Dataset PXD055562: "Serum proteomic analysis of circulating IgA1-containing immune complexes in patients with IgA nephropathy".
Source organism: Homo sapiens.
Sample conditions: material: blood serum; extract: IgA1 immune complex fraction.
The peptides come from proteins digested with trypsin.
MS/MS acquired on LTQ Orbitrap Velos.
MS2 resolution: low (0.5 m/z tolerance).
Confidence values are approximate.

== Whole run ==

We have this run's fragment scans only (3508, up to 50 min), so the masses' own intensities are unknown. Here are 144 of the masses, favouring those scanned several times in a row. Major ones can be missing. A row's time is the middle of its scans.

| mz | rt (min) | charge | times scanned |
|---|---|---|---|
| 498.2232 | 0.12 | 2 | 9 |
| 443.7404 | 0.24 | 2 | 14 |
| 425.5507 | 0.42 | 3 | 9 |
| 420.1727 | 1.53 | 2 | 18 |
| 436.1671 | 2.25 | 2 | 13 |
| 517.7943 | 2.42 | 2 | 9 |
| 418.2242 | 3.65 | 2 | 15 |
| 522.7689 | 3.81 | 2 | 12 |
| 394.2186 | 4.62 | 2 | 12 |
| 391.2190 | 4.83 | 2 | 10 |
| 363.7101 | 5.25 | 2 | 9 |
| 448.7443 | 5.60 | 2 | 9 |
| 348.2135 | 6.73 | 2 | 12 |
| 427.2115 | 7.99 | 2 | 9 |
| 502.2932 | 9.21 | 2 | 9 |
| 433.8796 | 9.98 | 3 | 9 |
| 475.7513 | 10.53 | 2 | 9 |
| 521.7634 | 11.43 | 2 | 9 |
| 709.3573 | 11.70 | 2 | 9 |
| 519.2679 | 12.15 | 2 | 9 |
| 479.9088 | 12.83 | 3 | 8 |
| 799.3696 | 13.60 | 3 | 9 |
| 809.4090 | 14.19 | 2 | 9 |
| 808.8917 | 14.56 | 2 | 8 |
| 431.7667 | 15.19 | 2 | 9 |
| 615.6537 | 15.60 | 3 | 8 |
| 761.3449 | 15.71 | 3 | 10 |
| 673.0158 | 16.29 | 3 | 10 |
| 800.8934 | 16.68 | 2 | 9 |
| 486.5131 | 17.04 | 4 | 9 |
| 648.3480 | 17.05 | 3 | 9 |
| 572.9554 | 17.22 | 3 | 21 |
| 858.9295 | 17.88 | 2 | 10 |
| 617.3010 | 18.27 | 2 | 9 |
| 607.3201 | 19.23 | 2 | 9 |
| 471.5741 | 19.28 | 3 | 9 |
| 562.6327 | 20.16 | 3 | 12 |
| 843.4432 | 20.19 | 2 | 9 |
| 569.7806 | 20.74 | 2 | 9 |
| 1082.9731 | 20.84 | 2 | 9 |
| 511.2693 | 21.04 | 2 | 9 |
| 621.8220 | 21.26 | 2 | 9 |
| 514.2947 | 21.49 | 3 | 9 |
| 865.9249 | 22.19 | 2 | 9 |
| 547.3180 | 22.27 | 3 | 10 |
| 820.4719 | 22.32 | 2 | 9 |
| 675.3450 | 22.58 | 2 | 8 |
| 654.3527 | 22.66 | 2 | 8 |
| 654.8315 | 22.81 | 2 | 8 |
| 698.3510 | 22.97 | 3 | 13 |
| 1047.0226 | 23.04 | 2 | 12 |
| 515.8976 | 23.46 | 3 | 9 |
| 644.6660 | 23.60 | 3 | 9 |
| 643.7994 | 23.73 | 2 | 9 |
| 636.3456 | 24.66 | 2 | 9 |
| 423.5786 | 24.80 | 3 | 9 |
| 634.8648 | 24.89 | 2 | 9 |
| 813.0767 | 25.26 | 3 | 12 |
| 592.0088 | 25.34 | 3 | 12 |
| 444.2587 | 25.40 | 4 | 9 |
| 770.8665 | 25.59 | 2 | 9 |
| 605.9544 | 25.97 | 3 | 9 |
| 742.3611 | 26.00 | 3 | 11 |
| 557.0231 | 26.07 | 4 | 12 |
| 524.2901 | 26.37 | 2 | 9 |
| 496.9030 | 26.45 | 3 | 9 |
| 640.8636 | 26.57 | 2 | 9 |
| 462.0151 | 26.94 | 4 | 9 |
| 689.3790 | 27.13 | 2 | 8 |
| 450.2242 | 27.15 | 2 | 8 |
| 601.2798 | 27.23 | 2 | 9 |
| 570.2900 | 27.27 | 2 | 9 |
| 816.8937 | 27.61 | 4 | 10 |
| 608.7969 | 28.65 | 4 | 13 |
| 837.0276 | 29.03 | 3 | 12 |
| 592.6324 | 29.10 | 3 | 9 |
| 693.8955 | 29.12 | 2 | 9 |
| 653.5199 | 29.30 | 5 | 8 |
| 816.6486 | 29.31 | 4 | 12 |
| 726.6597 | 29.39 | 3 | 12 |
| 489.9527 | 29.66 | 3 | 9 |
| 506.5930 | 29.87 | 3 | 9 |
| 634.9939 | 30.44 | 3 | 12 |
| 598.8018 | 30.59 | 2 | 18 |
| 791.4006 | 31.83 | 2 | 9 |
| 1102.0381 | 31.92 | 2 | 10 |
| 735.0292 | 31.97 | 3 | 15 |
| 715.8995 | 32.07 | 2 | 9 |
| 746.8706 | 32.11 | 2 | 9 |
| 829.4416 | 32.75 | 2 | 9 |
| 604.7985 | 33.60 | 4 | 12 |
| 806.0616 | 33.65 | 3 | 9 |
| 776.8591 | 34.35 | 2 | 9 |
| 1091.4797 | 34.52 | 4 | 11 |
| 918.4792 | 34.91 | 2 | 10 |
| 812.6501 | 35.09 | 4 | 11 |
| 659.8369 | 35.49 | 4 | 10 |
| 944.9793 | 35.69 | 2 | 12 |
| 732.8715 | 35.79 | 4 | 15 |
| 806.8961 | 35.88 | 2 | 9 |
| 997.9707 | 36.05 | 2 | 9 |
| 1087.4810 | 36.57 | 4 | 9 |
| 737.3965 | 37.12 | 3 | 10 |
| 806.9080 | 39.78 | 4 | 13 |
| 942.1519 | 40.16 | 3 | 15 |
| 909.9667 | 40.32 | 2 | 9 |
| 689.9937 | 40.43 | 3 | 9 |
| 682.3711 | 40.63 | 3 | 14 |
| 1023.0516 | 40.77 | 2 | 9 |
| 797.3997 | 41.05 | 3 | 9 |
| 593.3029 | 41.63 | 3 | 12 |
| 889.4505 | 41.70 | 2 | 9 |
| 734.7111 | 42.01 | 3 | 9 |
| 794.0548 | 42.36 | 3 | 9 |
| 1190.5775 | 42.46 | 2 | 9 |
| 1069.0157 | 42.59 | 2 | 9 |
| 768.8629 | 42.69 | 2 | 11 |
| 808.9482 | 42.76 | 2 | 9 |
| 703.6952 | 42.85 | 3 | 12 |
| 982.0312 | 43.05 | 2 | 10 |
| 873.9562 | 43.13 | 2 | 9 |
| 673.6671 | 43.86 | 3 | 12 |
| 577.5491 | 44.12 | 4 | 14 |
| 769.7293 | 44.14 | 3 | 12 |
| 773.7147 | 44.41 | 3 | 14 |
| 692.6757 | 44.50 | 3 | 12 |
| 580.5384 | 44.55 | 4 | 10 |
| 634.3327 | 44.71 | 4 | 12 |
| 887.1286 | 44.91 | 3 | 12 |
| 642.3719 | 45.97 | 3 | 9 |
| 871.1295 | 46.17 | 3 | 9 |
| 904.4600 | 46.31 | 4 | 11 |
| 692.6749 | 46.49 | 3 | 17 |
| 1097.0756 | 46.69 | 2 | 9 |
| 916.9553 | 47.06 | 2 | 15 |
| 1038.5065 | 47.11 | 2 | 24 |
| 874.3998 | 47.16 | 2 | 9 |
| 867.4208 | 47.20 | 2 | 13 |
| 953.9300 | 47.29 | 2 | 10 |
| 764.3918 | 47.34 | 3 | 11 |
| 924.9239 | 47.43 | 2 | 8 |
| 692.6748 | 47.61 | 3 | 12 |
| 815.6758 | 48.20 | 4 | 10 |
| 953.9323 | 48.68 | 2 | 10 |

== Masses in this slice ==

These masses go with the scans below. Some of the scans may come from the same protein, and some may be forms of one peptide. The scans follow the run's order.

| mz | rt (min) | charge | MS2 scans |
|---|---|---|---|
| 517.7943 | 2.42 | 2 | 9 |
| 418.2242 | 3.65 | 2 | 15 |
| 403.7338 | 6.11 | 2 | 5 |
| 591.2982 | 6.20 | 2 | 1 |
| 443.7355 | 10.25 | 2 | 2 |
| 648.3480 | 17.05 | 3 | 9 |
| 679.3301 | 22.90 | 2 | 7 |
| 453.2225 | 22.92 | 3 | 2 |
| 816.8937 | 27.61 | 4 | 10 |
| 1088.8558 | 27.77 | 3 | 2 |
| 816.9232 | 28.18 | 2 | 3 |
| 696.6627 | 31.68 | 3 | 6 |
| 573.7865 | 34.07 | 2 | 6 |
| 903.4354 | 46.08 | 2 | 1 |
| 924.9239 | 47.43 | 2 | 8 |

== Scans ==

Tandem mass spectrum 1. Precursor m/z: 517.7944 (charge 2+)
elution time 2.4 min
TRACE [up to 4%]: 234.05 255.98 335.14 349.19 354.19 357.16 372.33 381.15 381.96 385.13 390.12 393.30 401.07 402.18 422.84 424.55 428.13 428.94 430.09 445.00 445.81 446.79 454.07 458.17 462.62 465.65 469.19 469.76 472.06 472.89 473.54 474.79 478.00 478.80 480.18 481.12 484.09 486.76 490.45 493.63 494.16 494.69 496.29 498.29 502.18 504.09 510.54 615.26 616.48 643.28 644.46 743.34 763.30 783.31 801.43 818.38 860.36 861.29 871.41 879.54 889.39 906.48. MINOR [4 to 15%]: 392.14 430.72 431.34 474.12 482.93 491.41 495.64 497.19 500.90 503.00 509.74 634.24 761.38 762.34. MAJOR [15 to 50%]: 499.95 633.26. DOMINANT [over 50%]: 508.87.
Annotation:
392.14  y(4)+
633.26  y(6)+
761.38  y(7)+
430.72  y(8)++
643.28  b(6)+
502.18  y(5)-H2O+
255.98  b(3)-H2O+
385.13  b(4)-NH3+
497.19  b(5)-H2O+
783.31  b(8)-H2O+
508.87  prec-H2O++
393.30  y(4)+ 13C
634.24  y(6)+ 13C
Sequence: SSVKLQGTSK [very strong]

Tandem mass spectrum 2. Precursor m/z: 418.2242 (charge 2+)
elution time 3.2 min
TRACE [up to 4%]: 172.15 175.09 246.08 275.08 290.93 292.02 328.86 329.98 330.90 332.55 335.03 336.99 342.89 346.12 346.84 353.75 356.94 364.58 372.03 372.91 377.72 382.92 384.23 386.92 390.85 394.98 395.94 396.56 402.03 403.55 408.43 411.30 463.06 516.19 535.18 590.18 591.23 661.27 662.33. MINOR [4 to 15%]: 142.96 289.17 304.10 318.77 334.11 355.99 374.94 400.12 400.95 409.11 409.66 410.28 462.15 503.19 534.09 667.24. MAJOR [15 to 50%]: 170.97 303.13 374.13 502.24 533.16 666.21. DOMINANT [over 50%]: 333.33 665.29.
Annotation:
175.09  y(1)+
303.13  y(3)+
374.13  y(4)+
502.24  y(5)+
665.29  y(6)+
333.33  y(6)++
170.97  b(2)+
334.11  b(3)+
462.15  b(4)+
533.16  b(5)+
661.27  b(7)+
142.96  a(2)+
409.11  prec-H2O++
374.94  y(4)+ 13C
463.06  b(4)+ 13C
503.19  y(5)+ 13C
534.09  b(5)+ 13C
662.33  b(7)+ 13C
666.21  y(6)+ 13C
Sequence: GLYQAAGR [very strong]

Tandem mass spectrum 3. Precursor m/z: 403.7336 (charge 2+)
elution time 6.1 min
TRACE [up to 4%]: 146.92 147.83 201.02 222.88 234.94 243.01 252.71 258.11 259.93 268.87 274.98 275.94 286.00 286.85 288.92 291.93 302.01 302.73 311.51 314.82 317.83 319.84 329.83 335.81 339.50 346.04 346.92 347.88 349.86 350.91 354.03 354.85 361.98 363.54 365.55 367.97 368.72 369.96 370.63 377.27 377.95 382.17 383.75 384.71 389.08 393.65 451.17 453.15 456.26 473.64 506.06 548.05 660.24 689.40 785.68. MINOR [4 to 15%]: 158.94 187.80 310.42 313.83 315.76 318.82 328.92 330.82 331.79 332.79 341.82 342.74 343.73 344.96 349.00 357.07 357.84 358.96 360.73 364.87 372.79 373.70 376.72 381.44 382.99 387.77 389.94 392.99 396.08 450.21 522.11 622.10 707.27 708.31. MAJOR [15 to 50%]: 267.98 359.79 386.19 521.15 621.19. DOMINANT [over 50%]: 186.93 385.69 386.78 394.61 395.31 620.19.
Annotation:
146.92  y(1)+
349.00  y(3)+
450.21  y(4)+
521.15  y(5)+
620.19  y(6)+
707.27  y(7)+
186.93  b(2)+
286.00  b(3)+
357.07  b(4)+
660.24  b(7)+
267.98  b(3)-H2O+
158.94  a(2)+
258.11  a(3)+
394.61  prec-H2O++
451.17  y(4)+ 13C
522.11  y(5)+ 13C
621.19  y(6)+ 13C
Sequence: VSVATTTK [strong]

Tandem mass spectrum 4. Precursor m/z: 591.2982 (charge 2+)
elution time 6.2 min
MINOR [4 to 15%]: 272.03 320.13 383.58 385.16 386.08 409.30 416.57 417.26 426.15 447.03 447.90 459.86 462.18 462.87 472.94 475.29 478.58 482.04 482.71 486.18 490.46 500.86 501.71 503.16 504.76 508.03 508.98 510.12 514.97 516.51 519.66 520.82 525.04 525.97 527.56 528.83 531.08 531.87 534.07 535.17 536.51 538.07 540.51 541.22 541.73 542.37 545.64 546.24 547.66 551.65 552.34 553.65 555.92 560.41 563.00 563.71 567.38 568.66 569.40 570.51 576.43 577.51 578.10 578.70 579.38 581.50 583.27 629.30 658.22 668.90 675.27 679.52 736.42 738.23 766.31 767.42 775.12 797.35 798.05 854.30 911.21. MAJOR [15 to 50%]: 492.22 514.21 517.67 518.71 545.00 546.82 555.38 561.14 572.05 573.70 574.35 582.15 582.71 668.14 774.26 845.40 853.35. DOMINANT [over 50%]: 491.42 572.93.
Annotation:
272.03  y(2)+
385.16  y(3)+
514.21  y(4)+
629.30  y(5)+
766.31  y(6)+
853.35  y(7)+
491.42  y(8)++
555.92  y(9)++
668.14  b(6)+
797.35  b(7)+
582.15  prec-H2O++
767.42  y(6)+ 13C
854.30  y(7)+ 13C
Sequence: AEKSHDELPR [very strong]

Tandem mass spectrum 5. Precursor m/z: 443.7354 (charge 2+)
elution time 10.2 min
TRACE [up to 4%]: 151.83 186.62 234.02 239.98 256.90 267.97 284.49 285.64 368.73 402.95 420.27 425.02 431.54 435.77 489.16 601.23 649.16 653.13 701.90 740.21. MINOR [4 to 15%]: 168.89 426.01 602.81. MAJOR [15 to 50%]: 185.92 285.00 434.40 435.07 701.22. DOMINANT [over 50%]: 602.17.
Annotation:
234.02  y(2)+
602.17  y(6)+
701.22  y(7)+
185.92  b(2)+
285.00  b(3)+
653.13  b(7)+
740.21  b(8)+
168.89  b(2)-NH3+
434.40  prec-H2O++
Sequence: GQVPDGVSK [very strong]

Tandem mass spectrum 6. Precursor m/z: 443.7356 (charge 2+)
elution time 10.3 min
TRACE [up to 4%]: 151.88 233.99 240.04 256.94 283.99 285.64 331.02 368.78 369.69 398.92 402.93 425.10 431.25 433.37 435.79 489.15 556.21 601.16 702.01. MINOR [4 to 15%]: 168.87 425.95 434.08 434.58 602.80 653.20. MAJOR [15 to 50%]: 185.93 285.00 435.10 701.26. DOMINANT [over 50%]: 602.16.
The same precursor as scan 5 and at about the same time. The peaks in common include that scan's b(2)+, b(3)+, b(7)+, y(2)+, y(6)+ and y(7)+.
Annotation:
233.99  y(2)+
602.16  y(6)+
701.26  y(7)+
185.93  b(2)+
285.00  b(3)+
653.20  b(7)+
168.87  b(2)-NH3+
434.58  prec-H2O++
Sequence: GQVPDGVSK [weak]

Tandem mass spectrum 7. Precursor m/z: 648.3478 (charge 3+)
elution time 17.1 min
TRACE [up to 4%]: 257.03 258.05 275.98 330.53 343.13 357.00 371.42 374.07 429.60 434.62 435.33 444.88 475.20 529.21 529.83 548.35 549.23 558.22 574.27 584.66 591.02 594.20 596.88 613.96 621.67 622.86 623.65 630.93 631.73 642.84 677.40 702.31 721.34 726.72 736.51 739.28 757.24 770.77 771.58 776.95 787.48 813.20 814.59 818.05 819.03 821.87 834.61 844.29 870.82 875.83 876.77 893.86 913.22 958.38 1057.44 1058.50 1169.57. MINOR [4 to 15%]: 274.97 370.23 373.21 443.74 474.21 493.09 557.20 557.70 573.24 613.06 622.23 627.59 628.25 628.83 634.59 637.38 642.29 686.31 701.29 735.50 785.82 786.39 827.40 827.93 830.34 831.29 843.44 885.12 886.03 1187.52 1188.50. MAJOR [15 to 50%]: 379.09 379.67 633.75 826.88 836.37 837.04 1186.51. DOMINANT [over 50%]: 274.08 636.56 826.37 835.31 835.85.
Annotation:
786.39  y(14)++
843.44  y(15)++
373.21  b(4)+
529.21  b(6)+
642.29  b(7)+
885.12  b(17)++
374.07  b(4)+ 13C
Sequence: GSLDGVLVGWNLRCLQGR [very weak]

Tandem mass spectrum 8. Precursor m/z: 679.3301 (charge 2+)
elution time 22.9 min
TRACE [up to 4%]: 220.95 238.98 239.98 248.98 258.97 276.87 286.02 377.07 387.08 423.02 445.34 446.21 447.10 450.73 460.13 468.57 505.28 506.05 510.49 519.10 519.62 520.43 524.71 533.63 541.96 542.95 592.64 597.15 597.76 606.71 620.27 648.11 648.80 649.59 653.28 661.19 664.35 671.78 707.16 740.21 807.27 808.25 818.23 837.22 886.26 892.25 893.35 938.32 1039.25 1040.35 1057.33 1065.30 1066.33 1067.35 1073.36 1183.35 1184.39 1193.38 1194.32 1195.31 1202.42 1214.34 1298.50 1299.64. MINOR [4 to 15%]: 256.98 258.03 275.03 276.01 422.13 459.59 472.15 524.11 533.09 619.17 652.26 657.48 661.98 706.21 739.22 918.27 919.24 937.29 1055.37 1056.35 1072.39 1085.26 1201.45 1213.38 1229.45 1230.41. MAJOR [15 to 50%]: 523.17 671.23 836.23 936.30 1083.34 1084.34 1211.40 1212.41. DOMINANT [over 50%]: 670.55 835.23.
Annotation:
619.17  y(5)+
706.21  y(6)+
835.23  y(7)+
892.25  y(8)+
523.17  b(6)+
652.26  b(7)+
739.22  b(8)+
1211.40  b(12)+
1193.38  b(12)-H2O+
670.55  prec-H2O++
671.23  prec-NH3++
524.11  b(6)+ 13C
620.27  y(5)+ 13C
653.28  b(7)+ 13C
707.16  y(6)+ 13C
740.21  b(8)+ 13C
893.35  y(8)+ 13C
1212.41  b(12)+ 13C
Sequence: GHGTLGESPMPFK [moderate]

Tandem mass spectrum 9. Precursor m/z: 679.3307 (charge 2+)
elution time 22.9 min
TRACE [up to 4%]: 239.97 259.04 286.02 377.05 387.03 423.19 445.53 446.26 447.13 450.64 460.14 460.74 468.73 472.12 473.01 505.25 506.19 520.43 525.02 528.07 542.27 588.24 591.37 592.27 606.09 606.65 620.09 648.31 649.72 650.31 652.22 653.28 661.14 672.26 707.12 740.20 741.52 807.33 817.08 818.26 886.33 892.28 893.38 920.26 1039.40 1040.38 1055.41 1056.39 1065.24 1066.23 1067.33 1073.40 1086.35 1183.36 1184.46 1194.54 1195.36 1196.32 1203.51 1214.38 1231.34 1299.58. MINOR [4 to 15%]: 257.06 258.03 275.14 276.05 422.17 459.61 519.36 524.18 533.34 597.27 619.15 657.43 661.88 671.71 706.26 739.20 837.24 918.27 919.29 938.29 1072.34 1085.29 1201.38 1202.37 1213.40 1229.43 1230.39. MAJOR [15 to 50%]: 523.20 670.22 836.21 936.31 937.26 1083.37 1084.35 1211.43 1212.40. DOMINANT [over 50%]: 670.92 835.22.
Annotation:
619.15  y(5)+
706.26  y(6)+
835.22  y(7)+
523.20  b(6)+
739.20  b(8)+
1211.43  b(12)+
1183.36  a(12)+
670.22  prec-H2O++
524.18  b(6)+ 13C
620.09  y(5)+ 13C
707.12  y(6)+ 13C
740.20  b(8)+ 13C
1212.40  b(12)+ 13C
Sequence: GHGTLGESPMPFK [very weak]

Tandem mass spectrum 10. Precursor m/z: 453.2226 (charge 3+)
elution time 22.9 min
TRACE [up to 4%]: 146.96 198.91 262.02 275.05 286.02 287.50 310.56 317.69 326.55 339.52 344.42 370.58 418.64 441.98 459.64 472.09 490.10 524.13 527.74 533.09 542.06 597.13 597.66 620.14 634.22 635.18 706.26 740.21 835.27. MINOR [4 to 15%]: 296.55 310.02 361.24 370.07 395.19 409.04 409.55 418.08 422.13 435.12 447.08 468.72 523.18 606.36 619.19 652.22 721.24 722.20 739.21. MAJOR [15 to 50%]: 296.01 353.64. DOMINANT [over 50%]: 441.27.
Annotation:
619.19  y(5)+
706.26  y(6)+
353.64  y(6)++
418.08  y(7)++
523.18  b(6)+
652.22  b(7)+
326.55  b(7)++
739.21  b(8)+
370.07  b(8)++
606.36  b(12)++
409.04  y(7)-H2O++
634.22  b(7)-H2O+
721.24  b(8)-H2O+
361.24  b(8)-H2O++
524.13  b(6)+ 13C
620.14  y(5)+ 13C
635.18  b(7)-H2O+ 13C
722.20  b(8)-H2O+ 13C
740.21  b(8)+ 13C
Sequence: GHGTLGESPMPFK [very strong]

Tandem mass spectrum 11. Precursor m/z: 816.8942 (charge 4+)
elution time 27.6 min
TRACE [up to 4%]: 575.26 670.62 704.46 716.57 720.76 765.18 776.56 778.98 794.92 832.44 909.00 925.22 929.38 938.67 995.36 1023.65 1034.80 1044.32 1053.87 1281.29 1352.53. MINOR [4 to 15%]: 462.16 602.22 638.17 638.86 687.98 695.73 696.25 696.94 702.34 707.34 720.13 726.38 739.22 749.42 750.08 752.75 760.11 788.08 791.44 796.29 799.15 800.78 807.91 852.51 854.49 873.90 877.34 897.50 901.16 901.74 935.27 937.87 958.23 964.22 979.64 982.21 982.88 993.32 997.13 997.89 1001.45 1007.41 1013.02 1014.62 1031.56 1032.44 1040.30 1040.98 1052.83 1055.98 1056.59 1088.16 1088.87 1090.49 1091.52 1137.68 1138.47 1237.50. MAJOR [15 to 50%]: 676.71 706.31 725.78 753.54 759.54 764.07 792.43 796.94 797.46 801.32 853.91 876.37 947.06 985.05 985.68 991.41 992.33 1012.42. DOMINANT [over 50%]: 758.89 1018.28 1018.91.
Annotation:
462.16  y(4)+
575.26  y(5)+
706.31  y(6)+
876.37  y(8)+
991.41  y(9)+
1090.49  y(10)+
1237.50  y(11)+
1352.53  y(12)+
937.87  y(16)++
947.06  y(24)+++
985.05  y(25)+++
1018.28  y(26)+++
1032.44  b(9)+
725.78  b(18)+++
1137.68  b(19)++
758.89  b(19)+++
853.91  b(22)+++
997.13  b(26)+++
1040.30  b(27)+++
801.32  y(7)-H2O+
676.71  y(12)++ or b(17)+++
707.34  y(6)+ 13C
877.34  y(8)+ 13C
992.33  y(9)+ 13C
1091.52  y(10)+ 13C
Sequence: VLVDHFGYTKDDKHEQDM(ox)VN(deam)GIMLSVEK [strong]

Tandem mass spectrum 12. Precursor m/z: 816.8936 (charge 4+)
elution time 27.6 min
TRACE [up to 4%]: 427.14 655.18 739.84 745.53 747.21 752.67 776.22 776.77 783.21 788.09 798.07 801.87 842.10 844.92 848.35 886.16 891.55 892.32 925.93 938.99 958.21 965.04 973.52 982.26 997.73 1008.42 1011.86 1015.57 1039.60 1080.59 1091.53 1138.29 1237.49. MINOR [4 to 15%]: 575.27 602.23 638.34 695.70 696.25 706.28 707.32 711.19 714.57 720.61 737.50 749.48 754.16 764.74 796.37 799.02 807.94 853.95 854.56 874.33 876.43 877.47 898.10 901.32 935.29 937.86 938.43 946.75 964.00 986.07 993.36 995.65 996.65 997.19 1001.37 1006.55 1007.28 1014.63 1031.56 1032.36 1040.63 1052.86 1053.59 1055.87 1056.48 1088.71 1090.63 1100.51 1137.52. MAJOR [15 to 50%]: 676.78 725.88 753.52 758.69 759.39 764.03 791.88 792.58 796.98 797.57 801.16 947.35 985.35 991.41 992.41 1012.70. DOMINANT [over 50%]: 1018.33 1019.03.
The same precursor as scan 11 and at about the same time. Recurring here: scan 11's y(6)+, y(8)+, y(9)+, y(10)+, y(11)+, y(24)+++, y(25)+++ and y(26)+++.
Annotation:
575.27  y(5)+
706.28  y(6)+
876.43  y(8)+
991.41  y(9)+
1090.63  y(10)+
1237.49  y(11)+
946.75  y(24)+++
985.35  y(25)+++
1018.33  y(26)+++
427.14  b(4)+
1032.36  b(9)+
725.88  b(18)+++
758.69  b(19)+++
853.95  b(22)+++
676.78  y(12)++ or b(17)+++
707.32  y(6)+ 13C
877.47  y(8)+ 13C
992.41  y(9)+ 13C
1091.53  y(10)+ 13C
Sequence: VLVDHFGYTKDDKHEQDM(ox)VN(deam)GIMLSVEK [strong]

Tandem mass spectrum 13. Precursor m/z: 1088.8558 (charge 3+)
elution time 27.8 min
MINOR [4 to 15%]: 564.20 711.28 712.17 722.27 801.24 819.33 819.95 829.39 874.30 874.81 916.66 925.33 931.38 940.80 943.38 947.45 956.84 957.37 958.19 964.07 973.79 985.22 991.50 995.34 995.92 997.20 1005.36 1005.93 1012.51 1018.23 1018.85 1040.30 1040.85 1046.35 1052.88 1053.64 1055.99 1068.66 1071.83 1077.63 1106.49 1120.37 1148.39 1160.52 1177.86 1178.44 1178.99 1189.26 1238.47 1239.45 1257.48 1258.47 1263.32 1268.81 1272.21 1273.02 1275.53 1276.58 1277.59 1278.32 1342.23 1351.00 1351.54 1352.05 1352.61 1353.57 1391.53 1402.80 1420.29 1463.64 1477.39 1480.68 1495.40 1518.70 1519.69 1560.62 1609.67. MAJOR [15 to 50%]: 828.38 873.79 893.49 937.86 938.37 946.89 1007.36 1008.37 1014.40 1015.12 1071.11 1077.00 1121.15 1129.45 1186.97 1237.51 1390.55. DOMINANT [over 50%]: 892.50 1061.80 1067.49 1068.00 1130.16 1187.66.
Same neutral mass as scan 12, in a different charge state and at about the same time. A modification may sit on another residue here, which would move the fragments between the two sites. Recurring here: that scan's y(11)+, y(24)+++, y(25)+++ and y(26)+++.
Annotation:
722.27  y(6)+
892.50  y(8)+
1007.36  y(9)+
1106.49  y(10)+
1237.51  y(11)+
1480.68  y(13)+
1609.67  y(14)+
873.79  y(15)++
938.37  y(16)++
995.34  y(17)++
1052.88  y(18)++
1277.59  y(22)++
1351.54  y(23)++
946.89  y(24)+++
985.22  y(25)+++
1018.23  y(26)+++
564.20  b(5)+
711.28  b(6)+
931.38  b(8)+
1160.52  b(10)+
1275.53  b(11)+
1390.55  b(12)+
1518.70  b(13)+
828.38  b(14)++
956.84  b(16)++
1129.45  b(19)++
1186.97  b(20)++
1272.21  b(22)++
1495.40  b(26)++
1040.30  b(27)+++
1463.64  y(13)-NH3+
1257.48  b(11)-H2O+
819.33  b(14)-H2O++
1071.11  b(18)-H2O++
1014.40  b(17)++ or b(9)-H2O+
712.17  b(6)+ 13C
893.49  y(8)+ 13C
1008.37  y(9)+ 13C
1238.47  y(11)+ 13C
1276.58  b(11)+ 13C
1391.53  b(12)+ 13C
1519.69  b(13)+ 13C
Sequence: VLVDHFGYTKDDKHEQDMVN(deam)GIM(ox)LSVEK [very strong]

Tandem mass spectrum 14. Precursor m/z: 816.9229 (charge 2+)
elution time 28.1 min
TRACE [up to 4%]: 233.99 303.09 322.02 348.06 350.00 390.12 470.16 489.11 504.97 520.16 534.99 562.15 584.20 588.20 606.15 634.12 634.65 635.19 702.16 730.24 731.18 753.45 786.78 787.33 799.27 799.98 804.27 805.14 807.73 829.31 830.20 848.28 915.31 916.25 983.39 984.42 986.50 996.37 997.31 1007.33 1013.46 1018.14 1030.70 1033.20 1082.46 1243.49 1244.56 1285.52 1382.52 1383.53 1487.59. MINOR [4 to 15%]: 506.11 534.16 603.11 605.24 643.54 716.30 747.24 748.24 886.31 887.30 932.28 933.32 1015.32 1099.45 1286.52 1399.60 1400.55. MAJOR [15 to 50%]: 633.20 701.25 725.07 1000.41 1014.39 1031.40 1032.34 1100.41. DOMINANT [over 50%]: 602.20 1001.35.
Relative to scan 5, this peptide measures about 746.38 Da heavier. Shared peaks include scan 5's y(2)+, y(6)+ and y(7)+. Shifted by that mass: scan 5's b(2)+ to 932.28 (b(8)+ here), b(3)+ to 1031.40 (b(9)+ here), b(7)+ to 1399.60 (b(13)+ here).
Annotation:
233.99  y(2)+
390.12  y(4)+
602.20  y(6)+
701.25  y(7)+
829.31  y(8)+
886.31  y(9)+
1000.41  y(10)+
1099.45  y(11)+
1285.52  y(12)+
643.54  y(12)++
725.07  y(13)++
348.06  b(3)+
534.16  b(4)+
633.20  b(5)+
747.24  b(6)+
804.27  b(7)+
932.28  b(8)+
1031.40  b(9)+
1243.49  b(11)+
1399.60  b(13)+
584.20  y(6)-H2O+
983.39  y(10)-NH3+
1082.46  y(11)-NH3+
730.24  b(6)-NH3+
915.31  b(8)-NH3+
1013.46  b(9)-H2O+
1014.39  b(9)-NH3+
1382.52  b(13)-NH3+
506.11  a(4)+
605.24  a(5)+
1100.41  a(10)+
534.99  b(4)+ 13C
603.11  y(6)+ 13C
634.12  b(5)+ 13C
702.16  y(7)+ 13C
731.18  b(6)-NH3+ 13C
830.20  y(8)+ 13C
887.30  y(9)+ 13C
916.25  b(8)-NH3+ 13C
984.42  y(10)-NH3+ 13C
1015.32  b(9)-NH3+ 13C
1244.56  b(11)+ 13C
1383.53  b(13)-NH3+ 13C
Sequence: ALYWVNGQVPDGVSK [very strong]

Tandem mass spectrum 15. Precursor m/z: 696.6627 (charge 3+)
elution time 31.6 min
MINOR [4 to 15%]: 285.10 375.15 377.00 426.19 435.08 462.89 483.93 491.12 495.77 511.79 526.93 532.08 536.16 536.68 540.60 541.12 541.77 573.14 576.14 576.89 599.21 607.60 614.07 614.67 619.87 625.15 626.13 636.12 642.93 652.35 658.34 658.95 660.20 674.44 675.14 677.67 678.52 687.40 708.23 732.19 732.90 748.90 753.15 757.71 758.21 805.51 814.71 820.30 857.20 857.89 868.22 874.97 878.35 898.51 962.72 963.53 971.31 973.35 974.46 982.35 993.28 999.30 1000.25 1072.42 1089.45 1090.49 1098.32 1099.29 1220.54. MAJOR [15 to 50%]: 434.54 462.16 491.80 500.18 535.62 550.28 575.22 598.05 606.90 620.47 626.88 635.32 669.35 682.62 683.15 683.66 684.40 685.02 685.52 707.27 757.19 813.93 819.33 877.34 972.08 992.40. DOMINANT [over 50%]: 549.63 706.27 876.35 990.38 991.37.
Compared with scan 12, this peptide measures about 1176.58 Da lighter. Shared peaks include scan 12's y(5)+, y(6)+ and y(8)+.
Annotation:
375.15  y(3)+
462.16  y(4)+
575.22  y(5)+
706.27  y(6)+
819.33  y(7)+
876.35  y(8)+
990.38  y(9)+
495.77  y(9)++
1089.45  y(10)+
1220.54  y(11)+
732.19  y(13)++
625.15  b(5)+
753.15  b(6)+
868.22  b(7)+
434.54  b(7)++
999.30  b(8)+
500.18  b(8)++
1098.32  b(9)+
549.63  b(9)++
606.90  b(10)++
635.32  b(11)++
757.19  b(13)++
813.93  b(14)++
857.20  b(15)++
973.35  y(9)-NH3+
1072.42  y(10)-NH3+
540.60  b(9)-H2O++
626.13  b(11)-H2O++
683.15  b(12)-H2O++ or b(12)-NH3++
971.31  b(17)++ or a(8)+
576.14  y(5)+ 13C
707.27  y(6)+ 13C
820.30  y(7)+ 13C
877.34  y(8)+ 13C
974.46  y(9)-NH3+ 13C
991.37  y(9)+ 13C
1000.25  b(8)+ 13C
1099.29  b(9)+ 13C
Sequence: DDKHEQDMVNGIMLSVEK [very strong]

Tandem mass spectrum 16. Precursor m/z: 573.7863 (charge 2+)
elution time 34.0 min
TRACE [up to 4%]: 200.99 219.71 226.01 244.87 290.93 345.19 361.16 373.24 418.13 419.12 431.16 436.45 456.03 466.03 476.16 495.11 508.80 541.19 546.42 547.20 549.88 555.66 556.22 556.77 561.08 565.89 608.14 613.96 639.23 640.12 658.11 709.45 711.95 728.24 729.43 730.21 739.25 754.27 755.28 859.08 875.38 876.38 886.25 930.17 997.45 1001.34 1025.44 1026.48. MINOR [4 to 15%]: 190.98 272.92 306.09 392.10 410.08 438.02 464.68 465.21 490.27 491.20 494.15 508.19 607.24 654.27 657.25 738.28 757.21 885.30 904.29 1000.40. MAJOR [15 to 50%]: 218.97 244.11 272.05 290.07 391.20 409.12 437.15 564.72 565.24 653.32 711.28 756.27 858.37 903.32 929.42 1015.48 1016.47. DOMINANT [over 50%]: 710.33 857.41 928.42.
Annotation:
244.11  y(2)+
391.20  y(3)+
490.27  y(4)+
653.32  y(5)+
710.33  y(6)+
857.41  y(7)+
928.42  y(8)+
464.68  y(8)++
1015.48  y(9)+
508.19  y(9)++
218.97  b(2)+
290.07  b(3)+
437.15  b(4)+
494.15  b(5)+
657.25  b(6)+
756.27  b(7)+
903.32  b(8)+
1000.40  b(9)+
226.01  y(2)-H2O+
272.05  b(3)-H2O+
419.12  b(4)-H2O+
639.23  b(6)-H2O+
738.28  b(7)-H2O+
885.30  b(8)-H2O+
190.98  a(2)+
409.12  a(4)+
875.38  a(8)+
564.72  prec-H2O++
392.10  y(3)+ 13C
438.02  b(4)+ 13C
491.20  y(4)+ 13C
495.11  b(5)+ 13C
640.12  b(6)-H2O+ 13C
654.27  y(5)+ 13C
658.11  b(6)+ 13C
711.28  y(6)+ 13C
739.25  b(7)-H2O+ 13C
757.21  b(7)+ 13C
858.37  y(7)+ 13C
886.25  b(8)-H2O+ 13C
904.29  b(8)+ 13C
929.42  y(8)+ 13C
1001.34  b(9)+ 13C
1016.47  y(9)+ 13C
Sequence: MSAFGYVFPK [very strong]

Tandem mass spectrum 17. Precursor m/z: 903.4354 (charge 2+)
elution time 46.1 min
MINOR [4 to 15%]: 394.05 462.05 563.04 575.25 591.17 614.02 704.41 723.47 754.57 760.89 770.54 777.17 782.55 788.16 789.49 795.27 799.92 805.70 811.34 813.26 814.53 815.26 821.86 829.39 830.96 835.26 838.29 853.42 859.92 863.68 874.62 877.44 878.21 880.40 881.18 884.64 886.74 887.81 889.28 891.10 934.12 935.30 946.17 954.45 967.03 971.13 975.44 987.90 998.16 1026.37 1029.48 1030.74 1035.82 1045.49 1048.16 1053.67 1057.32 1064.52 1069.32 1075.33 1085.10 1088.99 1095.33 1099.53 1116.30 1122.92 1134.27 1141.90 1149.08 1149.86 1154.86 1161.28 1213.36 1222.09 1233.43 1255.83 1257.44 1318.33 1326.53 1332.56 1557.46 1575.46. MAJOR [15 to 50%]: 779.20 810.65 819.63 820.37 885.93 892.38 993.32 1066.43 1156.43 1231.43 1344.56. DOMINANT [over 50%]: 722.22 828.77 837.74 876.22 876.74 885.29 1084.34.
Annotation:
575.25  y(5)+
722.22  y(6)+
835.26  y(7)+
892.38  y(8)+
993.32  y(9)+
1156.43  y(10)+
1257.44  y(11)+
1344.56  y(12)+
462.05  b(5)+
813.26  b(8)+
971.13  b(10)+
1084.34  b(11)+
1231.43  b(12)+
1332.56  b(13)+
1575.46  b(15)+
975.44  y(9)-H2O+
1326.53  y(12)-H2O+
795.27  b(8)-H2O+
1066.43  b(11)-H2O+
1213.36  b(12)-H2O+
1557.46  b(15)-H2O+
Sequence: STAAMSTYTGIFTDQVL [very strong]

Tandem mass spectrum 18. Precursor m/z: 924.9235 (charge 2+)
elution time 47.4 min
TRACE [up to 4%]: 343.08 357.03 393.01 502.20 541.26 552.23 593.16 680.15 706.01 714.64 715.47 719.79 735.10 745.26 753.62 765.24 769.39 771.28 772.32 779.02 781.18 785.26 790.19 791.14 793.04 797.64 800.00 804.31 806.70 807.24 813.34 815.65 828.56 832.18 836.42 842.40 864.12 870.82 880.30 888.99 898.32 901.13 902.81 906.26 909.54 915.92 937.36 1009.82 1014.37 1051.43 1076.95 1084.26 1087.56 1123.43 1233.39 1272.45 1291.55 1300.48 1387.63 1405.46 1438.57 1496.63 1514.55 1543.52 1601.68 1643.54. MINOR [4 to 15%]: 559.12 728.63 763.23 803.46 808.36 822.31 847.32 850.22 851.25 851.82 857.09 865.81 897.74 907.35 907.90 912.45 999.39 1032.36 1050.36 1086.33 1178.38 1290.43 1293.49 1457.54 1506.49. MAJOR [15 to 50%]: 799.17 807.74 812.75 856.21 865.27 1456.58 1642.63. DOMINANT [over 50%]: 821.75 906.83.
Annotation: no ion series assigned
Sequence: no confident match

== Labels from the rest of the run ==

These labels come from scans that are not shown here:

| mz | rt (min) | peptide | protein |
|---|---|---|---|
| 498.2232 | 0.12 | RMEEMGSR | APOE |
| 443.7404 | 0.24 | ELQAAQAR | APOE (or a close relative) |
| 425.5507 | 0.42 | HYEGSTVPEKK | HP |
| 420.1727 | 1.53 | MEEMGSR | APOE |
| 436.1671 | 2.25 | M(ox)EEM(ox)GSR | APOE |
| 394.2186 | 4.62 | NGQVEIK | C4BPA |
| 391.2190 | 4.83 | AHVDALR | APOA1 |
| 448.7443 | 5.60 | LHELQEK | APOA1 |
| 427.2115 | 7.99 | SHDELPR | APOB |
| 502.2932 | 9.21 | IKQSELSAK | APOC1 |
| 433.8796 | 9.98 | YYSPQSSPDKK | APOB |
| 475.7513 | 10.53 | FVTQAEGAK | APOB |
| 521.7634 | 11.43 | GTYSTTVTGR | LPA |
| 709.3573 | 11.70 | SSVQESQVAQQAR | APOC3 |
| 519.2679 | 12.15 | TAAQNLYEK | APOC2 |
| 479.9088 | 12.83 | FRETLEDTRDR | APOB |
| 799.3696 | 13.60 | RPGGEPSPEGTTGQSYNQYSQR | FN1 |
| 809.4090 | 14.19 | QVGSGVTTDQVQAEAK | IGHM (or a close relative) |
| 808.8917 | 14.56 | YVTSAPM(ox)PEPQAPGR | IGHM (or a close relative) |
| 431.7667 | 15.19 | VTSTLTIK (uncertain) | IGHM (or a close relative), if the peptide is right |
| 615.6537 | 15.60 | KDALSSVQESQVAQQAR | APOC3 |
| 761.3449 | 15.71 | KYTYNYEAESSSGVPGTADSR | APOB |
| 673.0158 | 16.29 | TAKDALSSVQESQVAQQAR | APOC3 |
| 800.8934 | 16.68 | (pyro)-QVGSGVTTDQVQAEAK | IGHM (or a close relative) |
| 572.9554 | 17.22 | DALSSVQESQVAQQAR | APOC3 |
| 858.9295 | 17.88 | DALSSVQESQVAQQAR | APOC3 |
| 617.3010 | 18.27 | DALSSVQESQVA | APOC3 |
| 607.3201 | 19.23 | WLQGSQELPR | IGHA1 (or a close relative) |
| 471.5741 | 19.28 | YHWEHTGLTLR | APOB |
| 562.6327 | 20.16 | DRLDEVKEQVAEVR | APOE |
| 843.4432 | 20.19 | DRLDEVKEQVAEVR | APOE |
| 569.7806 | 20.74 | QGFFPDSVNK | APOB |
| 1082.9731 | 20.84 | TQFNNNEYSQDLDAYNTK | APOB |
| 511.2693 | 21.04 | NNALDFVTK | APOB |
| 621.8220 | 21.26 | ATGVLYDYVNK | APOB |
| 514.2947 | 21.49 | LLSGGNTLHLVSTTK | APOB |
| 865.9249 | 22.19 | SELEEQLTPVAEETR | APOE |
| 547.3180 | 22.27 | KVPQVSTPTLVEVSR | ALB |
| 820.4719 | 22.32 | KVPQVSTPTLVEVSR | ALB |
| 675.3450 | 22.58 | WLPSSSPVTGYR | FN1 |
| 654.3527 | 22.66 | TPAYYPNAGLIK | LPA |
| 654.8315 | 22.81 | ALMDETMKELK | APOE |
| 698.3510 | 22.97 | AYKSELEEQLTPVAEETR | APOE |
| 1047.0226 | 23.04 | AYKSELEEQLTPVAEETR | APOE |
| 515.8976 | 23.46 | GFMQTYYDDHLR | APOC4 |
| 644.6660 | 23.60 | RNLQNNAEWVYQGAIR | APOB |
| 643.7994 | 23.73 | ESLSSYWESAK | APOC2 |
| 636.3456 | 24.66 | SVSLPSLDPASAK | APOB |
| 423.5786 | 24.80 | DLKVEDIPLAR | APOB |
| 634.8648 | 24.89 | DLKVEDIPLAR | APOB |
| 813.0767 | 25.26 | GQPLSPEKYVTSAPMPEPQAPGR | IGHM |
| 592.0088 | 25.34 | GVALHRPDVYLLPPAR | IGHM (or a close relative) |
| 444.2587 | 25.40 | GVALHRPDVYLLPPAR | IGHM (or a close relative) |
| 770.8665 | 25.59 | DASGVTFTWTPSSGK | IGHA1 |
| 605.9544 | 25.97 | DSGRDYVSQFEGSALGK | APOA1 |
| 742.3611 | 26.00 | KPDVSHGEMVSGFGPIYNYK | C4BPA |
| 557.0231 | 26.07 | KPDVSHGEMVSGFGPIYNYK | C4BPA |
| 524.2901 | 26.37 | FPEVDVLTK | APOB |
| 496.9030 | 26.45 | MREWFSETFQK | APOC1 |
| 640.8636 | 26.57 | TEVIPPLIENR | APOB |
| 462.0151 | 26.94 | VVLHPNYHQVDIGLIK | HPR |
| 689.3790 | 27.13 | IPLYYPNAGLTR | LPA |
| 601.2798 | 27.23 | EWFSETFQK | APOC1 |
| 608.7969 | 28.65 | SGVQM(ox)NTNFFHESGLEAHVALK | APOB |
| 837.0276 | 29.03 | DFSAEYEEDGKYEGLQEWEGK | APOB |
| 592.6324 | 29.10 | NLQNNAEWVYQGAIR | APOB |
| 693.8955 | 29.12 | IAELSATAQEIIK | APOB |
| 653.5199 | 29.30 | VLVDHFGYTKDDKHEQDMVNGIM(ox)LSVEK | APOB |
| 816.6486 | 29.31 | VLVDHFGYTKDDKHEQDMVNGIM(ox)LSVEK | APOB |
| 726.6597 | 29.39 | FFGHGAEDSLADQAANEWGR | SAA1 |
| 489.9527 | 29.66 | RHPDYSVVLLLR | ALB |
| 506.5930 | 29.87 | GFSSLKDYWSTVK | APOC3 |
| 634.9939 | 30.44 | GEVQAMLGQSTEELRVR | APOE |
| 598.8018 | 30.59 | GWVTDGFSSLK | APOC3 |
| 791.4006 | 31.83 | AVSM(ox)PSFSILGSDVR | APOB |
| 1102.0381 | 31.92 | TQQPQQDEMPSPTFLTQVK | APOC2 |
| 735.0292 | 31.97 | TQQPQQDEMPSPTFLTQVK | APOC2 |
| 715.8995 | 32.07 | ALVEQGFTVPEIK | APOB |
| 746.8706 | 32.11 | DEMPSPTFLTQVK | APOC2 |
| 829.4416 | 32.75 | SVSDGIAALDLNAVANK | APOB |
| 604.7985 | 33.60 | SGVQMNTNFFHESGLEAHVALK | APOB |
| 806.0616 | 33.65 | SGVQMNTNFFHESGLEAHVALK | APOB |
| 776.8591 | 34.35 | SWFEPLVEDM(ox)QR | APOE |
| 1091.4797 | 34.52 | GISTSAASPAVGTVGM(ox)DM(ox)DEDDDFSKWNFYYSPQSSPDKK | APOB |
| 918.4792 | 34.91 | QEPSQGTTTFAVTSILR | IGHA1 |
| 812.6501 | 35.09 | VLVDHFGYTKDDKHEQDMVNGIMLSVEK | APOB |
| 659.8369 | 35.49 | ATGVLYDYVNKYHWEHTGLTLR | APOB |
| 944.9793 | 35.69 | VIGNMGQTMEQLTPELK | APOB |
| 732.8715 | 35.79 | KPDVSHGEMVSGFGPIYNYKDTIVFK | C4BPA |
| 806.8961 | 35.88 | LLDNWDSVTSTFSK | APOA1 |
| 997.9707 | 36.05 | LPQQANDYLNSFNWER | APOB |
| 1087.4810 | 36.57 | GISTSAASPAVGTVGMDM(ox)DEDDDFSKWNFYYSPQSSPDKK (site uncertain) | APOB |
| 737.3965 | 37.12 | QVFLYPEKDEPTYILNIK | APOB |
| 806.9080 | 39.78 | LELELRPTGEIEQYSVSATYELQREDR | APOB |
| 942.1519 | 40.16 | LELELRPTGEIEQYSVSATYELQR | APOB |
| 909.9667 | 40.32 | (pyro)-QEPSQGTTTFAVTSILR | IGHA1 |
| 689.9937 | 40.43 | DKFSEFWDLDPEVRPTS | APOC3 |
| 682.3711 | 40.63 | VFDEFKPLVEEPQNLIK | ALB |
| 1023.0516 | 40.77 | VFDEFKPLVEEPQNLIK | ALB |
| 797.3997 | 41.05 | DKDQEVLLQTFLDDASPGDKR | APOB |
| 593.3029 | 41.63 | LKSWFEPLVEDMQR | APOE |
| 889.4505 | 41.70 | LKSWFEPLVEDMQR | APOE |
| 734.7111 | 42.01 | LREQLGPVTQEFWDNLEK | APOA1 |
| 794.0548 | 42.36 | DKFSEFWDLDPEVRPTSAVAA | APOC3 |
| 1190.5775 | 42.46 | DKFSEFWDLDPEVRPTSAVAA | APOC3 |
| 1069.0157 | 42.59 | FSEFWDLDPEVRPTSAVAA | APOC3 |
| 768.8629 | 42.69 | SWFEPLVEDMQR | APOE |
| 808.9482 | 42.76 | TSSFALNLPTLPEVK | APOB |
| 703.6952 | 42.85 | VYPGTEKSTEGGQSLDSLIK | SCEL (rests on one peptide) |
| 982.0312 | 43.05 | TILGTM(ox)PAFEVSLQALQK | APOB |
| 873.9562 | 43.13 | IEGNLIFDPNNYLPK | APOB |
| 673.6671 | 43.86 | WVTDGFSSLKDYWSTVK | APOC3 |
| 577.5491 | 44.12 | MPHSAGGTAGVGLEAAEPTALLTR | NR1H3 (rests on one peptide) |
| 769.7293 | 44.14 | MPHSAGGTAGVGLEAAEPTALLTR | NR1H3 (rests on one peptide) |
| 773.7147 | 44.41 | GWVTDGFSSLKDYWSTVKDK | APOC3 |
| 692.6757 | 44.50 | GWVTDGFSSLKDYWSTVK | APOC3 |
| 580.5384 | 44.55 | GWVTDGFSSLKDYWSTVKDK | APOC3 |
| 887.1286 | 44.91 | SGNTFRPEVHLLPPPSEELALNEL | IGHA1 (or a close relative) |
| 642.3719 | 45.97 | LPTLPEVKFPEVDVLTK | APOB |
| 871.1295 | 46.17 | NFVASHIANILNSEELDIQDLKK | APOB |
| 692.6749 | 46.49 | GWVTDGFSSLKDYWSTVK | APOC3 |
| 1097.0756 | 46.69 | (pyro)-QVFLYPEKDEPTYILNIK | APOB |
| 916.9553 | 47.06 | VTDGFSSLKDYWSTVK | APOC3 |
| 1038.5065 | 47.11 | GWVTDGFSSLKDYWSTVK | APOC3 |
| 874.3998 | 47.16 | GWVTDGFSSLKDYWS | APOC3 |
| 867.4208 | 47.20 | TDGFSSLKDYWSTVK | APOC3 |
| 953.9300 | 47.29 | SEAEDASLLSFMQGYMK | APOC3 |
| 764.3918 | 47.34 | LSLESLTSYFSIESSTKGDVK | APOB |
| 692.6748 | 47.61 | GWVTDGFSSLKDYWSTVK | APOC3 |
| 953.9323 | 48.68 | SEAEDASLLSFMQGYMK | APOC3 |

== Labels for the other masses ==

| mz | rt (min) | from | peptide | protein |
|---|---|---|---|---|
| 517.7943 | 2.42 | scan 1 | SSVKLQGTSK | APOB |
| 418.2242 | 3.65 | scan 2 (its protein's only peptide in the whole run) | GLYQAAGR | TMEM212 (rests on one peptide) |
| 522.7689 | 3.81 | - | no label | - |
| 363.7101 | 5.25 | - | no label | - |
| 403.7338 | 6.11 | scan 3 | VSVATTTK | APOB |
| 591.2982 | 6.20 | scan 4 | AEKSHDELPR | APOB |
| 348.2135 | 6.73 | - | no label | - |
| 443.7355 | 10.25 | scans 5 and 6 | GQVPDGVSK | APOB |
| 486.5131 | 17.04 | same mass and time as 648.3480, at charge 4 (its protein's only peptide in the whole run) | GSLDGVLVGWNLRCLQGR (only a guess) | SMPD4, if the peptide is right (rests on one peptide) |
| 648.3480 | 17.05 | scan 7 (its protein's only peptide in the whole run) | GSLDGVLVGWNLRCLQGR (only a guess) | SMPD4, if the peptide is right (rests on one peptide) |
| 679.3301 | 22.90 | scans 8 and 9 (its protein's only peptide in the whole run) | GHGTLGESPMPFK (uncertain) | TMC2, if the peptide is right (rests on one peptide) |
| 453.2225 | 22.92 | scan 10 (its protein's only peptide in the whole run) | GHGTLGESPMPFK | TMC2 (rests on one peptide) |
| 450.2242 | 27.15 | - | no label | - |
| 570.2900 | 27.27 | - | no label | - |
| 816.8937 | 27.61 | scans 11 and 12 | VLVDHFGYTKDDKHEQDM(ox)VN(deam)GIMLSVEK | APOB |
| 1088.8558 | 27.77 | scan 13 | VLVDHFGYTKDDKHEQDMVN(deam)GIM(ox)LSVEK | APOB |
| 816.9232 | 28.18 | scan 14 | ALYWVNGQVPDGVSK | APOB |
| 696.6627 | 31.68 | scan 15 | DDKHEQDMVNGIMLSVEK | APOB |
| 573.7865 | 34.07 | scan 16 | MSAFGYVFPK | APOB |
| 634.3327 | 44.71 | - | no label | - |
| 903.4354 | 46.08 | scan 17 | STAAMSTYTGIFTDQVL | APOC2 |
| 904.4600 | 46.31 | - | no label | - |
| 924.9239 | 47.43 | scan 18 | no label | - |
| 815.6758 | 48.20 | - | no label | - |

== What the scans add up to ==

- Scans 1, 3, 4, 5, 11, 12, 13, 14, 15 and 16: 8 peptides of Apolipoprotein B-100 (APOB, P04114). These scans cover residues 718-760, 3235-3244, 3267-3276, 3423-3430 and 3528-3537 of its 4563 residues. Scan 6 may belong here too.